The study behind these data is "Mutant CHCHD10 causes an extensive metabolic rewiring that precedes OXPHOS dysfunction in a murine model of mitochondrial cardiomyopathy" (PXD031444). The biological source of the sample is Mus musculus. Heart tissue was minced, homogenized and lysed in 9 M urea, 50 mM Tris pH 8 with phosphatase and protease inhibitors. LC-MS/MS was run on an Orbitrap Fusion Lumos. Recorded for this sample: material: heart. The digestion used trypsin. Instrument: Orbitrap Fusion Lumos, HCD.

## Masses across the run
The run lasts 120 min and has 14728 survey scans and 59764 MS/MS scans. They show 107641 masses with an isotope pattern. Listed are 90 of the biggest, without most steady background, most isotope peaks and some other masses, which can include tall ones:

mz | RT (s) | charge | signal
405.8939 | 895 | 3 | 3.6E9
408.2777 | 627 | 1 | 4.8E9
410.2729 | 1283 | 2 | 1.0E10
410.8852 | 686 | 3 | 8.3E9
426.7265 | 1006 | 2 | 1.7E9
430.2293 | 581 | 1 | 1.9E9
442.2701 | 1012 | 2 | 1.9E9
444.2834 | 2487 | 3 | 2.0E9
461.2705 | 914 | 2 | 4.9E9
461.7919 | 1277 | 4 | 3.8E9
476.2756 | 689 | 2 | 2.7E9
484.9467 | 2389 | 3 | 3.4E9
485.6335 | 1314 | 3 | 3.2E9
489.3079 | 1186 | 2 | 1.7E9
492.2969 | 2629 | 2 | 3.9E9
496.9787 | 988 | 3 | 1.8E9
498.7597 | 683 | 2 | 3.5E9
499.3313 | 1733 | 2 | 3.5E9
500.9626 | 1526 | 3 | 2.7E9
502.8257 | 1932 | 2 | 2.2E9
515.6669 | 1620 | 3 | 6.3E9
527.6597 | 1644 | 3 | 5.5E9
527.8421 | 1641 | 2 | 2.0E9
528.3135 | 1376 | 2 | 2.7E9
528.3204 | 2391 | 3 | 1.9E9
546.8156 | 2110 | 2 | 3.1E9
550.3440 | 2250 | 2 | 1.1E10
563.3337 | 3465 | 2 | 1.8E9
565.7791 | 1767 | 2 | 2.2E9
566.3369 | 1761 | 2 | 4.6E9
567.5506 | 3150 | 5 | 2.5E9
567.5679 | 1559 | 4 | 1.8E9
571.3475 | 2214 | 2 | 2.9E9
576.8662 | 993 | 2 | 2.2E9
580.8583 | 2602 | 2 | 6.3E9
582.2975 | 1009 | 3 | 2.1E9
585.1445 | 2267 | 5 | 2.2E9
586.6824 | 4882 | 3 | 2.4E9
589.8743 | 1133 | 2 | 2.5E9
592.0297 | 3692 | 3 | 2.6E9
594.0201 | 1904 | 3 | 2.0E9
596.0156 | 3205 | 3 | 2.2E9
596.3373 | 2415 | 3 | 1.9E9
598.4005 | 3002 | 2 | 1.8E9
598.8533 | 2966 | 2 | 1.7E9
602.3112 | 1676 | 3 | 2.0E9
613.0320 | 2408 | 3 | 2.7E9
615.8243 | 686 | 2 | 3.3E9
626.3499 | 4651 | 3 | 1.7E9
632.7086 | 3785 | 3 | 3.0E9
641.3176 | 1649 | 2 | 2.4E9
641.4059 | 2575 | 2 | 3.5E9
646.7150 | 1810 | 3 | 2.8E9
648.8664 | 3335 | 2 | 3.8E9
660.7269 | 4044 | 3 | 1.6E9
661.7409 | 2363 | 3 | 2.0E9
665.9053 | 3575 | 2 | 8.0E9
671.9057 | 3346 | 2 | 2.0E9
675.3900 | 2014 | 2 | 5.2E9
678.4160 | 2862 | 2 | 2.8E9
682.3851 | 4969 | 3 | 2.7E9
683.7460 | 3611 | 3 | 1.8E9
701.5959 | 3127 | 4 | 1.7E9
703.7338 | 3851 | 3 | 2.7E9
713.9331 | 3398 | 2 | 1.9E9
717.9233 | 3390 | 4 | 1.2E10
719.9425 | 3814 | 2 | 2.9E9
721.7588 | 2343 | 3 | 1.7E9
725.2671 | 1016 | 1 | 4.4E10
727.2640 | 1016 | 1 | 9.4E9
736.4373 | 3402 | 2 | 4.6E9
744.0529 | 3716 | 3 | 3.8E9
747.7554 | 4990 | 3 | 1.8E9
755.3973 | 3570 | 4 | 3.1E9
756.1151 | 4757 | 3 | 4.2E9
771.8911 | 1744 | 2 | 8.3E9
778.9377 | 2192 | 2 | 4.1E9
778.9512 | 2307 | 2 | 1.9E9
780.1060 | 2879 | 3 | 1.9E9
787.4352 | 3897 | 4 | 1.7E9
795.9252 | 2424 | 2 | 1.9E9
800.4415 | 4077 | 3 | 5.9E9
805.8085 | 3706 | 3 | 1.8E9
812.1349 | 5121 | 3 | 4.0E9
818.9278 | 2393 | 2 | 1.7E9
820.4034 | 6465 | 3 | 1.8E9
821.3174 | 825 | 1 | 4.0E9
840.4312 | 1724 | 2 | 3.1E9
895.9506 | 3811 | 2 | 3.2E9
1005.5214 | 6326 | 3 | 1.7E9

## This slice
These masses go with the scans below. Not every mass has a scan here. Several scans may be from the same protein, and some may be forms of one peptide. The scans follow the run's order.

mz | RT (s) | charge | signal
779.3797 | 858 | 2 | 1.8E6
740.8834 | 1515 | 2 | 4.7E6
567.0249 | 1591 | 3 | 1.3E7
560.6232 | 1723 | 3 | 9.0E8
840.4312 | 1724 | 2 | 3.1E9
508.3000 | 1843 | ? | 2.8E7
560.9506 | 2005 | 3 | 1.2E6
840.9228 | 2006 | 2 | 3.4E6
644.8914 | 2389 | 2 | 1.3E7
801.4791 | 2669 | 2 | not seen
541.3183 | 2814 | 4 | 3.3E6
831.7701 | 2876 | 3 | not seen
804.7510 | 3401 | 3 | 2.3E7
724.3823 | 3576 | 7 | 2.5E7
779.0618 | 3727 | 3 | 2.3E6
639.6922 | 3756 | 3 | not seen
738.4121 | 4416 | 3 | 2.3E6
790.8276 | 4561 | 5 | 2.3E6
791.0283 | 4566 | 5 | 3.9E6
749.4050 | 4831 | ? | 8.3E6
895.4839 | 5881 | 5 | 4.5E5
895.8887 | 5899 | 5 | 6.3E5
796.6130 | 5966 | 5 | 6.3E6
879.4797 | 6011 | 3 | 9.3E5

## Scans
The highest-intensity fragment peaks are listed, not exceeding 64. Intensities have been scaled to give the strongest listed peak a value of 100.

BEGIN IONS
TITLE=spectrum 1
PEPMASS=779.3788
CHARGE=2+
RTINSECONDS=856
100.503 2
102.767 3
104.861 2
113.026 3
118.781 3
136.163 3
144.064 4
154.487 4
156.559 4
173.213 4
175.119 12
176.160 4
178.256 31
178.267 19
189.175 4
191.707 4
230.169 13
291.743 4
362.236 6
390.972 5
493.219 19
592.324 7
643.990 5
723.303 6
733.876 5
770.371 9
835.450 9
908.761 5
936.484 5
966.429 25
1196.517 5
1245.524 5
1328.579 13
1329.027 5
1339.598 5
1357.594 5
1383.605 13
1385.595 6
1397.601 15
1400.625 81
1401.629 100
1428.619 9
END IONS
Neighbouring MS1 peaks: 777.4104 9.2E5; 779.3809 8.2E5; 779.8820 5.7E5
Call: [TMTpro]-GTEGSVTEC[Carbamidomethyl]ASR
Posterior probability: 99%
What each peak is:
| m/z | ion |
|---|---|
| 966.429 | y(9) |
| 493.219 | y(4) |
| 175.119 | y(1) |
| 835.450 | b(6) |
| 770.371 | p-H2O^2 |
| 592.324 | b(3) |
| 362.236 | b(1) |
| 723.303 | y(6) |
| 1196.517 | y(11) |
| 936.484 | b(7) |

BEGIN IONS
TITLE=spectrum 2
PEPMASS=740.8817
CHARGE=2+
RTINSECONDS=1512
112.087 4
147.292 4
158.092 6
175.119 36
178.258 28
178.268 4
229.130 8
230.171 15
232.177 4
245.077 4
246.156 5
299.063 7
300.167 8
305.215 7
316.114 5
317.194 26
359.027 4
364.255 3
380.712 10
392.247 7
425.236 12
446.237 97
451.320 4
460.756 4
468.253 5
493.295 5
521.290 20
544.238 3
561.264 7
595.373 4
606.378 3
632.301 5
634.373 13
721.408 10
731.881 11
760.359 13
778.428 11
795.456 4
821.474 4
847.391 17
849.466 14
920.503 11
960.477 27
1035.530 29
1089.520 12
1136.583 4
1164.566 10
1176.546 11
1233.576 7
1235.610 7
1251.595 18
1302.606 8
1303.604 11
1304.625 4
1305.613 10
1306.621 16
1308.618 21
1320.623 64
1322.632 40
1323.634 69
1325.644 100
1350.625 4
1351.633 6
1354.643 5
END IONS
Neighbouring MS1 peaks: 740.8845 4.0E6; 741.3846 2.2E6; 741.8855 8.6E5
Call: [TMTpro]-SELSGAADEAAR
Posterior probability: 99%
What each peak is:
| m/z | ion |
|---|---|
| 446.237 | y(4) |
| 175.119 | y(1) |
| 1035.530 | b(8) |
| 960.477 | y(10) |
| 317.194 | y(3) |
| 521.290 | b(2) |
| 847.391 | y(9) |
| 849.466 | b(6) |
| 634.373 | b(3) |
| 760.359 | y(8) |
| 1089.520 | y(11) |
| 731.881 | p-H2O^2 |
| 778.428 | b(5) |
| 920.503 | b(7) |
| 1164.566 | b(9) |
| 721.408 | b(4) |
| 300.167 | y(3)-NH3 |
| 229.130 | y(2)-NH3 |
| 392.247 | b(1) |
| 561.264 | y(5) |
| 305.215 | whole tag |
| 1235.610 | b(10) |
| 158.092 | y(1)-NH3 |
| 316.114 | internal ADE |
| 632.301 | y(6) |
| 246.156 | y(2) |
| 493.295 | a(2) |
| 1136.583 | a(9) |
| 245.077 | internal DE |
| 821.474 | a(6) |
| 112.087 | imm(R-NH3) |
| 544.238 | y(5)-NH3 |
| 364.255 | a(1) |
| 606.378 | a(3) |

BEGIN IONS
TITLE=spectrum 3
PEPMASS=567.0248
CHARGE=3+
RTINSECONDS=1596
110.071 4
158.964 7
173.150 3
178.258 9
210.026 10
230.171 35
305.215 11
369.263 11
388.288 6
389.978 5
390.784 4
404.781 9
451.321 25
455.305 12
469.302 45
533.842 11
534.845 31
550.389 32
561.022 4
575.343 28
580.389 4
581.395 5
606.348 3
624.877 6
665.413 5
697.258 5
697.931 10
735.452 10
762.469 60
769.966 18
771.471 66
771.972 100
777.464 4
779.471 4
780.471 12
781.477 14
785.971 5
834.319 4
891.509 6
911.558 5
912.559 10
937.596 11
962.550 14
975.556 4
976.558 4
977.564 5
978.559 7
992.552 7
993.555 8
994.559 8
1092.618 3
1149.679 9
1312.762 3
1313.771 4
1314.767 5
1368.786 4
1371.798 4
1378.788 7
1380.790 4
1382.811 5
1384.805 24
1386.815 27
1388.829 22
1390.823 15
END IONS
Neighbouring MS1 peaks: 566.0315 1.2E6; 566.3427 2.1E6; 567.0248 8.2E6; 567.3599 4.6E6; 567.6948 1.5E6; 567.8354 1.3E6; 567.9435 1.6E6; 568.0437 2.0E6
Call: [TMTpro]-K[TMTpro]AEPDVK[TMTpro]
Posterior probability: 70%
Lower-ranked matches: [TMTpro]-K[TMTpro]APEDVK[TMTpro] (5%)
Two adjacent residues could be the other way round.
What each peak is (top candidate):
| m/z | ion |
|---|---|
| 762.469 | y(4) |
| 469.302 | b(3)^2 |
| 550.389 | y(2) |
| 575.343 | b(5)^2 |
| 451.321 | y(1) |
| 962.550 | y(6) |
| 369.263 | b(1)^2 |
| 937.596 | b(3) |
| 305.215 | whole tag |
| 1149.679 | b(5) |
| 404.781 | b(2)^2 |
| 624.877 | b(6)^2 |
| 891.509 | y(5) |
| 665.413 | y(3) |
| 561.022 | p-H2O^3 |

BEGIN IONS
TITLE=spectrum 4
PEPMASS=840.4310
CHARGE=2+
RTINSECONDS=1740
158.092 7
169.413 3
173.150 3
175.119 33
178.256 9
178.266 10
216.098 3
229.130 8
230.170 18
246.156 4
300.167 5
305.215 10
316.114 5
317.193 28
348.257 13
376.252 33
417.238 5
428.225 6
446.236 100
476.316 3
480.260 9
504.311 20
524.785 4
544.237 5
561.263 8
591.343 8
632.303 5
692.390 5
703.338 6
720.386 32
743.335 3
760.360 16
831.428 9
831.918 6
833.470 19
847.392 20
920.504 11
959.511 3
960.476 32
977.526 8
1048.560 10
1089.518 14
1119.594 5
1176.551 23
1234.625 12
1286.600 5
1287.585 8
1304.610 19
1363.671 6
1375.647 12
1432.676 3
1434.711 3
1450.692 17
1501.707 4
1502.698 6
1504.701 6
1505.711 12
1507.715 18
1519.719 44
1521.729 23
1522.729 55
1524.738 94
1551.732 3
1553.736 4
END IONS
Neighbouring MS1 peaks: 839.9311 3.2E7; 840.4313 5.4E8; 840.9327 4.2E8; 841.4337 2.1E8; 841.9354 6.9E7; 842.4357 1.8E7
Relative to scan 2, this peptide measures about 199.10 Da heavier. Recurring here: that scan's y(3), y(4), y(5), y(6), y(8), y(9), y(10) and y(11). Moved by the same mass: scan 2's b(1) to 591.343 (b(3) here), b(2) to 720.386 (b(4) here), b(3) to 833.470 (b(5) here), b(4) to 920.504 (b(6) here), b(5) to 977.526 (b(7) here).
Call: [TMTpro]-AQSELSGAADEAAR
Posterior probability: 99%
What each peak is:
| m/z | ion |
|---|---|
| 446.236 | y(4) |
| 376.252 | b(1) |
| 175.119 | y(1) |
| 720.386 | b(4) |
| 960.476 | y(10) |
| 317.193 | y(3) |
| 1176.551 | y(12) |
| 847.392 | y(9) |
| 504.311 | b(2) |
| 1304.610 | y(13) |
| 833.470 | b(5) |
| 760.360 | y(8) |
| 1089.518 | y(11) |
| 348.257 | a(1) |
| 1234.625 | b(10) |
| 920.504 | b(6) |
| 1048.560 | b(8) |
| 305.215 | whole tag |
| 831.428 | p-H2O^2 |
| 229.130 | y(2)-NH3 |
| 977.526 | b(7) |
| 591.343 | b(3) |
| 561.263 | y(5) |
| 1287.585 | y(13)-NH3 |
| 158.092 | y(1)-NH3 |
| 831.918 | p-NH3^2 |
| 1363.671 | b(11) |
| 428.225 | y(4)-H2O |
| 703.338 | y(7) |
| 1119.594 | b(9) |
| 632.303 | y(6) |
| 316.114 | internal ADE |
| 544.237 | y(5)-NH3 |
| 692.390 | a(4) |
| 300.167 | y(3)-NH3 |
| 1286.600 | y(13)-H2O |
| 246.156 | y(2) |
| 476.316 | a(2) |
| 1434.711 | b(12) |
| 216.098 | internal QS |
| 743.335 | y(8)-NH3 |
| 959.511 | b(7)-H2O |

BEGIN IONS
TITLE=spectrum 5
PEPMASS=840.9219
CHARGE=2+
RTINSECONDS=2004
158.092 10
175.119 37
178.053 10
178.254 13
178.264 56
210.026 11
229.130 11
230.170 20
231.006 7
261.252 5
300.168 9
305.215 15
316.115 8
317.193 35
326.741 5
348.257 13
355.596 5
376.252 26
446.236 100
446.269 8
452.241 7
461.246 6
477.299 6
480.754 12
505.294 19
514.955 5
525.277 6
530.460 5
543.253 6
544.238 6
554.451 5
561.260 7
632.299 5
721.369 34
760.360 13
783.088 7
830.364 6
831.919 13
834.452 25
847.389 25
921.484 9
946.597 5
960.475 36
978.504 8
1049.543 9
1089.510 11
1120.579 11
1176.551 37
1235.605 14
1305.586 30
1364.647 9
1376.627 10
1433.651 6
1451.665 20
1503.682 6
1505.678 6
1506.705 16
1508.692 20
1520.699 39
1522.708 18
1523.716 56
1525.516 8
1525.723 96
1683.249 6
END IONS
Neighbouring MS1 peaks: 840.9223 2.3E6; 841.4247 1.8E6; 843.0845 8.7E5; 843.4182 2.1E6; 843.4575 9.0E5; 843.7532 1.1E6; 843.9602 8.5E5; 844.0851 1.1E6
Relative to scan 4, this peptide measures about 0.98 Da heavier. Shared peaks include that scan's y(4), y(5), y(6), y(8), y(9), y(10), y(11) and y(12). Shifted by that mass: scan 4's b(2) to 505.294, b(4) to 721.369, b(5) to 834.452, b(6) to 921.484, b(7) to 978.504.
Call: [TMTpro]-AQ[Deamidated]SELSGAADEAAR
Posterior probability: 99%
What each peak is:
| m/z | ion |
|---|---|
| 446.236 | y(4) |
| 175.119 | y(1) |
| 1176.551 | y(12) |
| 960.475 | y(10) |
| 317.193 | y(3) |
| 721.369 | b(4) |
| 1305.586 | y(13) |
| 376.252 | b(1) |
| 847.389 | y(9) |
| 834.452 | b(5) |
| 505.294 | b(2) |
| 305.215 | whole tag |
| 1235.605 | b(10) |
| 831.919 | p-H2O^2 |
| 760.360 | y(8) |
| 348.257 | a(1) |
| 1089.510 | y(11) |
| 1120.579 | b(9) |
| 229.130 | y(2)-NH3 |
| 158.092 | y(1)-NH3 |
| 300.168 | y(3)-NH3 |
| 1049.543 | b(8) |
| 1364.647 | b(11) |
| 921.484 | b(6) |
| 978.504 | b(7) |
| 316.115 | internal ADE |
| 561.260 | y(5) |
| 544.238 | y(5)-NH3 |
| 543.253 | y(5)-H2O |
| 477.299 | a(2) |
| 830.364 | y(9)-NH3 |
| 632.299 | y(6) |

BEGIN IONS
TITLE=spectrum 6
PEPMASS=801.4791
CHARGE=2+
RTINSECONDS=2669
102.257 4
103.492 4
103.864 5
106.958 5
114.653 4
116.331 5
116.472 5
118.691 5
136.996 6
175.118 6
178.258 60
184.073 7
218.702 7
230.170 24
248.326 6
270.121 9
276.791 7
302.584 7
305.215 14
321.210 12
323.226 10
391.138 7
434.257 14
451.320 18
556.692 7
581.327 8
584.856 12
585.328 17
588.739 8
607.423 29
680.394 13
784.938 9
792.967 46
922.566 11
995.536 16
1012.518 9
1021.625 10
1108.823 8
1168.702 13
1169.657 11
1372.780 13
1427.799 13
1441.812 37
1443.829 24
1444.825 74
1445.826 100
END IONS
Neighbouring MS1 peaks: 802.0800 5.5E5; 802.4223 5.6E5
Call: [TMTpro]-EFVISDRK[TMTpro]
Posterior probability: 99%
What each peak is:
| m/z | ion |
|---|---|
| 792.967 | p-NH3^2 |
| 607.423 | y(2) |
| 451.320 | y(1) |
| 995.536 | b(6) |
| 305.215 | whole tag |
| 434.257 | b(1) |
| 1168.702 | y(7) |
| 680.394 | b(3) |
| 584.856 | y(7)^2 |
| 922.566 | y(5) |
| 1021.625 | y(6) |
| 581.327 | b(2) |

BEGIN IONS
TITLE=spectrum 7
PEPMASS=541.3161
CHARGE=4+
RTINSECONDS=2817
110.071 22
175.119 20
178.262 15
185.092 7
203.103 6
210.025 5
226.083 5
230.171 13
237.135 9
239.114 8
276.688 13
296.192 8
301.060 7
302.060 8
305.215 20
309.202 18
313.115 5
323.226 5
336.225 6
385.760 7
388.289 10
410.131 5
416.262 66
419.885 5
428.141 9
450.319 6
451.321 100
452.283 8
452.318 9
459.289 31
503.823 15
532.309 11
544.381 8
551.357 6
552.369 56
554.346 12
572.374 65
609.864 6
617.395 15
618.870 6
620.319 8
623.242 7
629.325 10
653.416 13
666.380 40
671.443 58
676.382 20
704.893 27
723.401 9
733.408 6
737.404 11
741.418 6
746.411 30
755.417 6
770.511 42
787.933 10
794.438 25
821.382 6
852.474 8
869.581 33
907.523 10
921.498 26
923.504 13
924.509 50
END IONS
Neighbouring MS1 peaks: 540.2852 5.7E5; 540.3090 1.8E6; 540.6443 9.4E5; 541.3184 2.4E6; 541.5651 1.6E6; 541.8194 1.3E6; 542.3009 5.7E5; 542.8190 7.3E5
Call: [TMTpro]-PGLVVVHTEDGTTTK[TMTpro]
Posterior probability: 99%
What each peak is:
| m/z | ion |
|---|---|
| 451.321 | y(1) |
| 572.374 | b(3) |
| 671.443 | b(4) |
| 552.369 | y(2) |
| 770.511 | b(5) |
| 869.581 | b(6) |
| 459.289 | b(2) |
| 746.411 | y(11)^2 |
| 704.893 | b(11)^2 |
| 110.071 | imm(H) |
| 305.215 | whole tag |
| 676.382 | b(10)^2 |
| 503.823 | b(7)^2 |
| 653.416 | y(3) |
| 276.688 | y(2)^2 |
| 554.346 | b(8)^2 |
| 737.404 | y(11)-H2O^2 |
| 237.135 | internal VH |
| 544.381 | a(3) |
| 852.474 | y(13)^2 |
| 239.114 | internal HT |
| 185.092 | internal TT-H2O |
| 618.870 | b(9)^2 |
| 755.417 | b(12)^2 |
| 609.864 | b(9)-H2O^2 |
| 203.103 | internal TT |

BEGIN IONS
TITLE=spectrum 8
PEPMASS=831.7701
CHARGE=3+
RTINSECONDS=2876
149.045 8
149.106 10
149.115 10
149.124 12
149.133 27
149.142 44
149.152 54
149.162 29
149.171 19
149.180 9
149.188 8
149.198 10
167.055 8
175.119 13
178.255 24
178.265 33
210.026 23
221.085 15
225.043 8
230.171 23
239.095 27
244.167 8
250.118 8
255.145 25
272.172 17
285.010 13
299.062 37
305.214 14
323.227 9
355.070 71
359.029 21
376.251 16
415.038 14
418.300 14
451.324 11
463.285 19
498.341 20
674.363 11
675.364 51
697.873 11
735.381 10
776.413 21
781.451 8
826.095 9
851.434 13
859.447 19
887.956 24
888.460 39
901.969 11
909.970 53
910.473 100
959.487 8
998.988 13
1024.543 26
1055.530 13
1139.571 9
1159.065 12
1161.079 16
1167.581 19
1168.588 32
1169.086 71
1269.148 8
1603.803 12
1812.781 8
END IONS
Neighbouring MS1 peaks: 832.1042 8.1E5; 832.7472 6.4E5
Call: [TMTpro]-ASPDTPPERVDENGPELLPR
Posterior probability: 99%
What each peak is:
| m/z | ion |
|---|---|
| 910.473 | y(16)^2 M+1 |
| 909.970 | y(16)^2 |
| 675.364 | b(4) |
| 1024.543 | y(9) |
| 255.145 | y(2)-NH3 |
| 776.413 | b(5) |
| 498.341 | y(4) |
| 463.285 | b(2) |
| 859.447 | y(15)^2 |
| 272.172 | y(2) |
| 376.251 | b(1) |
| 305.214 | whole tag |
| 175.119 | y(1) |
| 1603.803 | y(14)-NH3 |
| 697.873 | y(12)^2 |
| 735.381 | b(11)^2 |
| 826.095 | p-NH3^3 |
| 1139.571 | y(10) |
| 781.451 | y(7) |

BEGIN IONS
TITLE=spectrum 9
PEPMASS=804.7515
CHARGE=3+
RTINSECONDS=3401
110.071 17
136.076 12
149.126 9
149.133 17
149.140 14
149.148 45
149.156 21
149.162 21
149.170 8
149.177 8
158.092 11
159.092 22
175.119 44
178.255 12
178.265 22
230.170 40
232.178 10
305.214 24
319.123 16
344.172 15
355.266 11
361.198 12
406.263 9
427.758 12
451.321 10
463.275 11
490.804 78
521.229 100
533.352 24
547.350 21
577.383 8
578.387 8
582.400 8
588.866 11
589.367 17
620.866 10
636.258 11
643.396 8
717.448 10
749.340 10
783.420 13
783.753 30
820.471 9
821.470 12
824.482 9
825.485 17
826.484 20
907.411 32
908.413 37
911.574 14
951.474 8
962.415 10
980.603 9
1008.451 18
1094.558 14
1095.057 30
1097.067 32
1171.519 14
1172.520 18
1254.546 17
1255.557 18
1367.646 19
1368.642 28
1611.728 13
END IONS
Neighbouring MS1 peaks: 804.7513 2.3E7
Call: no reliable match

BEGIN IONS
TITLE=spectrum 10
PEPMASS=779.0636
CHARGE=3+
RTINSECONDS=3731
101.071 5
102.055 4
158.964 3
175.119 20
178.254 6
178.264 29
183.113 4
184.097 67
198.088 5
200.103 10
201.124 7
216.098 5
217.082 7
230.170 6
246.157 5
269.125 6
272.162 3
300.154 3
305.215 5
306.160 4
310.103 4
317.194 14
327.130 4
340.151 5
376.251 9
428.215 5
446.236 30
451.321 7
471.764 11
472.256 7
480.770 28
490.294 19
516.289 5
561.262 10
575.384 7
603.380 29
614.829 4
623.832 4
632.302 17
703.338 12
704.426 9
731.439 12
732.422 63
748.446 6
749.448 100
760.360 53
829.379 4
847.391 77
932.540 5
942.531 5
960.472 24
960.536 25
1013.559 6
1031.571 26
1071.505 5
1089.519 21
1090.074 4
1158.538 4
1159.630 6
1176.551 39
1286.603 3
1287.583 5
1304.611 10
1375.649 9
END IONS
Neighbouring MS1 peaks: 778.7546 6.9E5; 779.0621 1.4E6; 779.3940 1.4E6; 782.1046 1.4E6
Against scan 4, this peptide measures about 655.32 Da heavier. Recurring here: scan 4's y(6), y(7), y(8), y(9), y(10), y(11), y(12) and y(13). Moved by the same mass: that scan's b(2) to 1159.630 (b(7) here).
Call: [TMTpro]-ANLEK[Succinyl]AQSELSGAADEAAR
Posterior probability: 90%
What each peak is:
| m/z | ion |
|---|---|
| 847.391 | y(9) |
| 732.422 | b(4) |
| 760.360 | y(8) |
| 1176.551 | y(12) |
| 446.236 | y(4) |
| 603.380 | b(3) |
| 480.770 | b(5)^2 |
| 1031.571 | b(6) |
| 960.536 | b(5) |
| 960.472 | y(10) |
| 1089.519 | y(11) |
| 175.119 | y(1) |
| 490.294 | b(2) |
| 632.302 | y(6) |
| 317.194 | y(3) |
| 703.338 | y(7) |
| 471.764 | b(5)-H2O^2 |
| 200.103 | internal AQ |
| 561.262 | y(5) |
| 1304.611 | y(13) |
| 1375.649 | y(14) |
| 704.426 | a(4) |
| 376.251 | b(1) |
| 217.082 | internal SE |
| 472.256 | b(5)-NH3^2 |
| 201.124 | internal LS |
| 575.384 | a(3) |
| 1159.630 | b(7) |
| 1013.559 | b(6)-H2O |
| 932.540 | a(5) |
| 198.088 | internal QS-H2O |
| 305.215 | whole tag |
| 1071.505 | y(11)-H2O |
| 246.157 | y(2) |
| 942.531 | b(5)-H2O |
| 428.215 | internal K[Succinyl]AQ |
| 101.071 | imm(Q) |
| 1287.583 | y(13)-NH3 |
| 216.098 | internal QS |
| 516.289 | b(6)^2 |
| 623.832 | b(8)^2 |
| 829.379 | y(9)-H2O |
| 614.829 | b(8)-H2O^2 |
| 1158.538 | y(12)-H2O |
| 102.055 | imm(E) |
| 183.113 | internal LS-H2O |
| 1286.603 | y(13)-H2O |
| 300.154 | internal K[Succinyl]A |
| 272.162 | internal K[Succinyl]A-CO |

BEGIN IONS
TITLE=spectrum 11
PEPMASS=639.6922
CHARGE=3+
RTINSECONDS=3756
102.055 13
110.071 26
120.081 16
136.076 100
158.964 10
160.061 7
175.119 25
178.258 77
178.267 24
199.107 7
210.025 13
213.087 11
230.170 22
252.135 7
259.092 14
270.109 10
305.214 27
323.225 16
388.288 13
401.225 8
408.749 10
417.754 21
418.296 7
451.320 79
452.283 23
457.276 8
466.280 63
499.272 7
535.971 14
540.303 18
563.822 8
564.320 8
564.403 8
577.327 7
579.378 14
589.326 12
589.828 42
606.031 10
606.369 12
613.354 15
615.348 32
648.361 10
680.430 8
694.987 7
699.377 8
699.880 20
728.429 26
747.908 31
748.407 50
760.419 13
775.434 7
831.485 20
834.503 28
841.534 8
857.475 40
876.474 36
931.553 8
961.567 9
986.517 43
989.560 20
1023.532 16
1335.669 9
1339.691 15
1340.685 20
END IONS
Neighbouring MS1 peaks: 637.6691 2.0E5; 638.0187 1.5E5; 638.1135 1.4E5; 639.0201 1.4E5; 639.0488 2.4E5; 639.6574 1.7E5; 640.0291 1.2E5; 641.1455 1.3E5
Call: [TMTpro]-FYIEEPPGTQK[TMTpro]
Posterior probability: 99%
What each peak is:
| m/z | ion |
|---|---|
| 136.076 | imm(Y) |
| 451.320 | y(1) |
| 466.280 | y(6)^2 |
| 986.517 | b(5) |
| 857.475 | b(4) |
| 615.348 | b(2) |
| 834.503 | y(5) |
| 305.214 | whole tag |
| 728.429 | b(3) |
| 452.283 | b(1) |
| 417.754 | y(5)^2 |
| 120.081 | imm(F) |
| 579.378 | y(2) |
| 102.055 | imm(E) |
| 408.749 | y(5)-H2O^2 |
| 457.276 | y(6)-H2O^2 |
| 931.553 | y(6) |
| 680.430 | y(3) |
| 252.135 | internal PPG |

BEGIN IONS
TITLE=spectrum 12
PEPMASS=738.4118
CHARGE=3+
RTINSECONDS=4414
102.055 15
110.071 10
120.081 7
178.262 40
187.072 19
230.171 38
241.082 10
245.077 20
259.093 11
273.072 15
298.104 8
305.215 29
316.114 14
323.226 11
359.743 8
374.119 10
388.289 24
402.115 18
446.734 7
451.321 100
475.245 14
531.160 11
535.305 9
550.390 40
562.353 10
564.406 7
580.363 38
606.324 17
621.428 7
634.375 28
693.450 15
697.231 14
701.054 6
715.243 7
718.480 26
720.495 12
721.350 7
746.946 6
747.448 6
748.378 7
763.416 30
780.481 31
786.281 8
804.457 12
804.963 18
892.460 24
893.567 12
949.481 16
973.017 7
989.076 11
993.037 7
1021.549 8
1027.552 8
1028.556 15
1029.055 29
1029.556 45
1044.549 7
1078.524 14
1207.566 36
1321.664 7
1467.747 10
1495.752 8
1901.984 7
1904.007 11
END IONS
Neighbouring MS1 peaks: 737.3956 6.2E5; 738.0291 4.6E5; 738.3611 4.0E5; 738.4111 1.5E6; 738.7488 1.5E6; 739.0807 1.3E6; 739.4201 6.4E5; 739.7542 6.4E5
Call: [TMTpro]-ETVEEGEEIISLEK[TMTpro]
Posterior probability: 90%
What each peak is:
| m/z | ion |
|---|---|
| 451.321 | y(1) |
| 580.363 | y(2) |
| 1207.566 | b(8) |
| 780.481 | y(4) |
| 763.416 | b(4) |
| 305.215 | whole tag |
| 634.375 | b(3) |
| 892.460 | b(5) |
| 949.481 | b(6) |
| 693.450 | y(3) |
| 102.055 | imm(E) |
| 316.114 | internal EEG |
| 1078.524 | b(7) |
| 893.567 | y(5) |
| 562.353 | y(2)-H2O |
| 535.305 | b(2) |
| 298.104 | internal EEG-H2O |

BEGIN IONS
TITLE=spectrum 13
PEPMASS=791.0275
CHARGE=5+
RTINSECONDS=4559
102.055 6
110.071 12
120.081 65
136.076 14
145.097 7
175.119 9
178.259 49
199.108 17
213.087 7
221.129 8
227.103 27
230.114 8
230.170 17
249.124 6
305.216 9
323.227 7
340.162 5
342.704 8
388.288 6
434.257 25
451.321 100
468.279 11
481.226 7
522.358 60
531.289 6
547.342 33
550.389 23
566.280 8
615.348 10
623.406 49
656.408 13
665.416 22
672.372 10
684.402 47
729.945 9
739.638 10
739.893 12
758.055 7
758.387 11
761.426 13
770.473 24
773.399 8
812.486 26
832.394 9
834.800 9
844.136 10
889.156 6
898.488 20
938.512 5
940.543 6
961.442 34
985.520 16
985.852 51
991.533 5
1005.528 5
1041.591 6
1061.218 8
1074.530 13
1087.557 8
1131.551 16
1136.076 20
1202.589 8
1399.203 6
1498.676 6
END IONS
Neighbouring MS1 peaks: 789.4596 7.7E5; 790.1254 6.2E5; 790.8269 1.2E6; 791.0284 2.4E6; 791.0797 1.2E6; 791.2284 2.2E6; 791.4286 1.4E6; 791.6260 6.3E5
Call: [TMTpro]-EIHPPFK[TMTpro]PATGRPEDTFYFDPEFTAK[TMTpro] isolated at M+1
Posterior probability: 90%
What each peak is:
| m/z | ion |
|---|---|
| 451.321 | y(1) |
| 120.081 | imm(F) |
| 522.358 | y(2) |
| 985.852 | b(20)^3 M+1 |
| 623.406 | y(3) |
| 684.402 | b(3) |
| 547.342 | b(2) |
| 227.103 | internal PE |
| 434.257 | b(1) |
| 770.473 | y(4) |
| 199.108 | internal PE-CO |
| 985.520 | b(20)^3 |
| 136.076 | imm(Y) |
| 656.408 | a(3) |
| 110.071 | imm(H) |
| 305.216 | whole tag |
| 342.704 | b(3)^2 |
| 221.129 | internal TF-CO |
| 230.114 | internal ATG |
| 213.087 | internal DP |
| 249.124 | internal TF |
| 102.055 | imm(E) |

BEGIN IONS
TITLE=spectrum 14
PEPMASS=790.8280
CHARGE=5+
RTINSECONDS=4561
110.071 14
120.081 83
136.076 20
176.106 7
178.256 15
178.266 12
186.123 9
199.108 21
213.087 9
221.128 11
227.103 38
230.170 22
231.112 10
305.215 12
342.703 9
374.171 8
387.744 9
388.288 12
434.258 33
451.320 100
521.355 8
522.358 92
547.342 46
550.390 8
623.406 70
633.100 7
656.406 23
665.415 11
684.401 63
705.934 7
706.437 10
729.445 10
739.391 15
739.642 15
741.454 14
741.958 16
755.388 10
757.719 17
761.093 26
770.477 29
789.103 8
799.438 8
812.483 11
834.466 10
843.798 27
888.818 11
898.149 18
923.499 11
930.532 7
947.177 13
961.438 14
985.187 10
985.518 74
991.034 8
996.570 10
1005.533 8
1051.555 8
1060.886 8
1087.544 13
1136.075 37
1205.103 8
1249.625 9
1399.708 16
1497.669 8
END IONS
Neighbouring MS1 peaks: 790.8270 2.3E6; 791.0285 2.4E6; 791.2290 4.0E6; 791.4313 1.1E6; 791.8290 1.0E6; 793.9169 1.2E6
Call: [TMTpro]-EIHPPFK[TMTpro]PATGRPEDTFYFDPEFTAK[TMTpro]
Posterior probability: 99%
What each peak is:
| m/z | ion |
|---|---|
| 451.320 | y(1) |
| 522.358 | y(2) |
| 120.081 | imm(F) |
| 985.518 | b(20)^3 |
| 623.406 | y(3) |
| 684.401 | b(3) |
| 547.342 | b(2) |
| 227.103 | internal PE |
| 434.258 | b(1) |
| 770.477 | y(4) |
| 843.798 | b(17)^3 |
| 761.093 | b(15)^3 |
| 656.406 | a(3) |
| 199.108 | internal PE-CO |
| 136.076 | imm(Y) |
| 898.149 | b(18)^3 |
| 110.071 | imm(H) |
| 947.177 | b(19)^3 |
| 305.215 | whole tag |
| 729.445 | b(7)^2 |
| 996.570 | y(6) |
| 342.703 | b(3)^2 |
| 213.087 | internal DP |
| 1060.886 | b(22)^3 |
| 374.171 | internal PEF |

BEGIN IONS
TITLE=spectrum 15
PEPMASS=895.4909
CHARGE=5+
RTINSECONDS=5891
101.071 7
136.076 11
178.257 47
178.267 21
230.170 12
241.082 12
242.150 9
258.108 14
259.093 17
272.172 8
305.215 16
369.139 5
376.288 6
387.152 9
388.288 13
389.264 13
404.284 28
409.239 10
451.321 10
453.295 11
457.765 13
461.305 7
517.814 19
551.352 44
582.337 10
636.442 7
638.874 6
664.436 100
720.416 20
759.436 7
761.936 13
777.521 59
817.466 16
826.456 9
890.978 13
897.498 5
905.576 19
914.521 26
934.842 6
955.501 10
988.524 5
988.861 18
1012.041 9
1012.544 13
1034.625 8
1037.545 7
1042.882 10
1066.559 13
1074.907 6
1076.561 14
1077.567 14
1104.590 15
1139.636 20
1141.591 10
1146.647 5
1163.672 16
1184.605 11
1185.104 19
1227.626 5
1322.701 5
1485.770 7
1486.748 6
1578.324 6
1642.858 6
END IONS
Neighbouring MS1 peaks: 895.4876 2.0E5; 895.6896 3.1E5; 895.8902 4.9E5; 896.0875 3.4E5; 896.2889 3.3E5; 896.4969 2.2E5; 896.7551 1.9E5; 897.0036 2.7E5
Call: [TMTpro]-VFLLQEELAYYK[TMTpro]SEEIEEENRIPQPPPITHPR
Posterior probability: 99%
What each peak is:
| m/z | ion |
|---|---|
| 664.436 | b(3) |
| 777.521 | b(4) |
| 551.352 | b(2) |
| 404.284 | b(1) |
| 914.521 | y(8) |
| 720.416 | y(6) |
| 1139.636 | y(10) |
| 905.576 | b(5) |
| 1185.104 | y(20)^2 M+1 |
| 988.861 | y(22)^3 M+1 |
| 259.093 | internal EE |
| 1163.672 | b(7) |
| 817.466 | y(7) |
| 305.215 | whole tag |
| 258.108 | internal QE |
| 1076.561 | y(18)^2 |
| 1012.544 | y(17)^2 M+1 |
| 457.765 | y(8)^2 |
| 761.936 | y(13)^2 |
| 1066.559 | y(24)^3 |
| 890.978 | y(15)^2 |
| 241.082 | internal EE-H2O |
| 136.076 | imm(Y) |
| 1184.605 | y(20)^2 |
| 409.239 | y(7)^2 |
| 1042.882 | y(23)^3 |
| 955.501 | y(16)^2 |
| 1012.041 | y(17)^2 |
| 242.150 | internal LQ |
| 826.456 | y(14)^2 |
| 387.152 | internal QEE |
| 1034.625 | b(6) |
| 272.172 | y(2) |
| 101.071 | imm(Q) |
| 636.442 | a(3) |
| 759.436 | internal YYK[TMTpro] |
| 376.288 | a(1) |
| 988.524 | y(22)^3 |
| 369.139 | internal QEE-H2O |
| 1146.647 | b(7)-NH3 |
| 897.498 | y(8)-NH3 |

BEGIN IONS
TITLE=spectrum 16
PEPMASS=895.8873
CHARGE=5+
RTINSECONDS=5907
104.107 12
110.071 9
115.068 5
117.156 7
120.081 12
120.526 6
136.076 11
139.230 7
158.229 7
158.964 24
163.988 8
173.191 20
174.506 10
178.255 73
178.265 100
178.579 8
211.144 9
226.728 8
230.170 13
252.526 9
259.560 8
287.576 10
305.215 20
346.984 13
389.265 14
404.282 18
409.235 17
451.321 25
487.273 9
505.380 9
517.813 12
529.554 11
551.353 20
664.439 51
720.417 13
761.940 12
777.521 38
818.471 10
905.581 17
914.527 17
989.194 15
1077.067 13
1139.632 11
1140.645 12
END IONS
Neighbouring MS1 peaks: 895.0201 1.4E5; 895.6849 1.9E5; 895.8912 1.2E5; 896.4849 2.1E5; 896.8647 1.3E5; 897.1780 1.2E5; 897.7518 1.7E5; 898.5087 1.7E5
Call: [TMTpro]-VFLLQEELAYYK[TMTpro]SEEIEEENRIPQPPPITHPR isolated at M+2
Posterior probability: 85%
Lower-ranked matches: [TMTpro]-VFLLQEELAYYK[TMTpro]SEEIEEEN[Deamidated]RIPQPPPITHPR isolated at M+1 (5%)
The 1 Da shift has two readings: isotope or deamidation.
What each peak is (top candidate):
| m/z | ion |
|---|---|
| 664.439 | b(3) |
| 777.521 | b(4) |
| 551.353 | b(2) |
| 305.215 | whole tag |
| 404.282 | b(1) |
| 905.581 | b(5) |
| 409.235 | y(3) |
| 914.527 | y(8) |
| 720.417 | y(6) |
| 1140.645 | y(10) M+1 |
| 761.940 | y(13)^2 |
| 120.081 | imm(F) |
| 136.076 | imm(Y) |
| 1139.632 | y(10) |
| 110.071 | imm(H) |

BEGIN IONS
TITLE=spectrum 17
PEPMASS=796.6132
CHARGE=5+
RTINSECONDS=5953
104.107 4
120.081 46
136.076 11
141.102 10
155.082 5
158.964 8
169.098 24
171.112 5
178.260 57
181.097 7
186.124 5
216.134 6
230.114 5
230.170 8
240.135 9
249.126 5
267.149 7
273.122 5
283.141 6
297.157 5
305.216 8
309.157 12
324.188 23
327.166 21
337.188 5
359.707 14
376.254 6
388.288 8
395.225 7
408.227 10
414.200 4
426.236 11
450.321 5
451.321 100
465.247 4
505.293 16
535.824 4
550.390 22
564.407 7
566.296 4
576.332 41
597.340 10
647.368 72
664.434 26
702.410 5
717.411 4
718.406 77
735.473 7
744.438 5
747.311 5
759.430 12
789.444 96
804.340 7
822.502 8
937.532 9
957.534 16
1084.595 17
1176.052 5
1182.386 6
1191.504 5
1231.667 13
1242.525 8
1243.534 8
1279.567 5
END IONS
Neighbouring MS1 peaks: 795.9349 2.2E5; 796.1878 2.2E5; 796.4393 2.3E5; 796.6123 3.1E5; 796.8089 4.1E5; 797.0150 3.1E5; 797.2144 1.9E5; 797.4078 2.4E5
Call: [TMTpro]-AEAAAAPAPAAGP[Oxidation]GQMSFTFASPTQVFFDSANVK[TMTpro]
Posterior probability: 50%
Lower-ranked matches: [TMTpro]-AEAAAAPAPAAGPGQM[Oxidation]SFTFASPTQVFFDSANVK[TMTpro] (30%)
Too few site-determining ions to place the modification firmly.
What each peak is (top candidate):
| m/z | ion |
|---|---|
| 451.321 | y(1) |
| 789.444 | b(6) |
| 718.406 | b(5) |
| 647.368 | b(4) |
| 120.081 | imm(F) |
| 576.332 | b(3) |
| 664.434 | y(3) |
| 169.098 | internal AP |
| 550.390 | y(2) |
| 327.166 | internal PTQ |
| 1084.595 | y(7) |
| 505.293 | b(2) |
| 957.534 | b(8) |
| 1231.667 | y(8) |
| 309.157 | internal PTQ-H2O |
| 426.236 | internal PTQV |
| 408.227 | internal PAPAA |
| 141.102 | internal AP-CO |
| 937.532 | y(6) |
| 240.135 | internal AAP |
| 822.502 | y(5) |
| 305.216 | whole tag |
| 735.473 | y(4) |
| 376.254 | b(1) |
| 337.188 | internal APAP |
| 273.122 | internal SAN |
| 230.114 | internal TQ |
| 297.157 | internal PAAG |
| 249.126 | internal FT |
| 465.247 | internal PAPAAG |
| 414.200 | internal SPTQ |

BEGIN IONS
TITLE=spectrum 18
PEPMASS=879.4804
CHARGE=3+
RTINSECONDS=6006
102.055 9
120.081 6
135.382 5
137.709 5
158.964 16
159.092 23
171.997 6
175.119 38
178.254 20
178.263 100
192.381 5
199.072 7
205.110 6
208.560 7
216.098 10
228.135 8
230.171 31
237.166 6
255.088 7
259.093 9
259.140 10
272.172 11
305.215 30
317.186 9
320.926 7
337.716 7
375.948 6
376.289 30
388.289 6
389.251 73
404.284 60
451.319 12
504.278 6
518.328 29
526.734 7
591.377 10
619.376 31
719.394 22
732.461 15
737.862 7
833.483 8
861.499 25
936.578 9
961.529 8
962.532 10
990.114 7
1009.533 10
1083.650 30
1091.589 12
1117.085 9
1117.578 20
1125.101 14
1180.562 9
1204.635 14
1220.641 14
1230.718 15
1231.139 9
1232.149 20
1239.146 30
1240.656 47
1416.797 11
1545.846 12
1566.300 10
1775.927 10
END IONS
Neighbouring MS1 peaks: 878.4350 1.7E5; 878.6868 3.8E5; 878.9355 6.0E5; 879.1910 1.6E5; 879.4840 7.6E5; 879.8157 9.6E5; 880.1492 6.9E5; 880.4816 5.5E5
Call: [TMTpro]-VNTLETEEWFFK[TMTpro]DITR
Posterior probability: 99%
What each peak is:
| m/z | ion |
|---|---|
| 389.251 | y(3) |
| 404.284 | b(1) |
| 175.119 | y(1) |
| 619.376 | b(3) |
| 1083.650 | y(6) |
| 376.289 | a(1) |
| 305.215 | whole tag |
| 518.328 | b(2) |
| 861.499 | b(5) |
| 159.092 | imm(W) |
| 1117.578 | y(15)^2 M+1 |
| 732.461 | b(4) |
| 1230.718 | y(7) |
| 1220.641 | b(8) |
| 1091.589 | b(7) |
| 1545.846 | y(9) |
| 1416.797 | y(8) |
| 1009.533 | y(13)^2 |
| 591.377 | a(3) |
| 1775.927 | y(11) |
| 216.098 | internal NT |
| 259.140 | y(2)-NH3 |
| 102.055 | imm(E) |
| 1117.085 | y(15)^2 |
| 936.578 | y(5) |
| 259.093 | internal EE |
| 504.278 | y(4) |
| 120.081 | imm(F) |

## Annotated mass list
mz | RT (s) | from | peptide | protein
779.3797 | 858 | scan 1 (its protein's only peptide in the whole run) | [TMTpro]-GTEGSVTEC[Carbamidomethyl]ASR | Loxl3 (rests on one peptide)
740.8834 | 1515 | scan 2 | [TMTpro]-SELSGAADEAAR | Atp5f1d
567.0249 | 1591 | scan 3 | [TMTpro]-K[TMTpro]AEPDVK[TMTpro] (uncertain) | -
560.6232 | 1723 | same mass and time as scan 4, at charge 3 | [TMTpro]-AQSELSGAADEAAR | Atp5f1d
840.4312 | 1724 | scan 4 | [TMTpro]-AQSELSGAADEAAR | Atp5f1d
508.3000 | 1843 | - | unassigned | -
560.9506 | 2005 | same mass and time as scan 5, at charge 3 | [TMTpro]-AQ[Deamidated]SELSGAADEAAR | Atp5f1d
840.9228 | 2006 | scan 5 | [TMTpro]-AQ[Deamidated]SELSGAADEAAR | Atp5f1d
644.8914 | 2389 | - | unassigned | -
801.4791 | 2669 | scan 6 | [TMTpro]-EFVISDRK[TMTpro] | Cotl1
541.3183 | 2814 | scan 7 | [TMTpro]-PGLVVVHTEDGTTTK[TMTpro] | Atp5f1d
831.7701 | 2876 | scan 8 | [TMTpro]-ASPDTPPERVDENGPELLPR | Gcn1
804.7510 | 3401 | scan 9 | unassigned | -
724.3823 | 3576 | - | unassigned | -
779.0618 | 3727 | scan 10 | [TMTpro]-ANLEK[Succinyl]AQSELSGAADEAAR | Atp5f1d
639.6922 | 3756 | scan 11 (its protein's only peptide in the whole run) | [TMTpro]-FYIEEPPGTQK[TMTpro] | Xrn1 (rests on one peptide)
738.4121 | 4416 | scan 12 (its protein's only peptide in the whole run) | [TMTpro]-ETVEEGEEIISLEK[TMTpro] | Nasp (rests on one peptide)
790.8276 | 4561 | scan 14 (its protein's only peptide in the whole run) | [TMTpro]-EIHPPFK[TMTpro]PATGRPEDTFYFDPEFTAK[TMTpro] | Rps6ka3 (rests on one peptide)
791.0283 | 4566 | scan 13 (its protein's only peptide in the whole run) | [TMTpro]-EIHPPFK[TMTpro]PATGRPEDTFYFDPEFTAK[TMTpro] isolated at M+1 | Rps6ka3 (rests on one peptide)
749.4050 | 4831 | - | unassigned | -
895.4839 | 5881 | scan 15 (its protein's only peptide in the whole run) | [TMTpro]-VFLLQEELAYYK[TMTpro]SEEIEEENRIPQPPPITHPR | Rilpl1 (rests on one peptide)
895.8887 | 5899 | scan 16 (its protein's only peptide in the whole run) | [TMTpro]-VFLLQEELAYYK[TMTpro]SEEIEEENRIPQPPPITHPR isolated at M+2 | Rilpl1 (rests on one peptide)
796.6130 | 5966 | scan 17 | [TMTpro]-AEAAAAPAPAAGP[Oxidation]GQMSFTFASPTQVFFDSANVK[TMTpro] (uncertain) | Atp5f1d, if the peptide is right
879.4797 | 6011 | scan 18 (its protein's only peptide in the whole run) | [TMTpro]-VNTLETEEWFFK[TMTpro]DITR | Lyn (rests on one peptide)

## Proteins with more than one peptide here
- Scans 2, 4, 5, 7 and 10: 4 peptides of ATP synthase F(1) complex subunit delta, mitochondrial (Atp5f1d, Q9D3D9). These scans cover residues 82-96 and 132-150 of its 168 residues. Scan 17 may belong here too.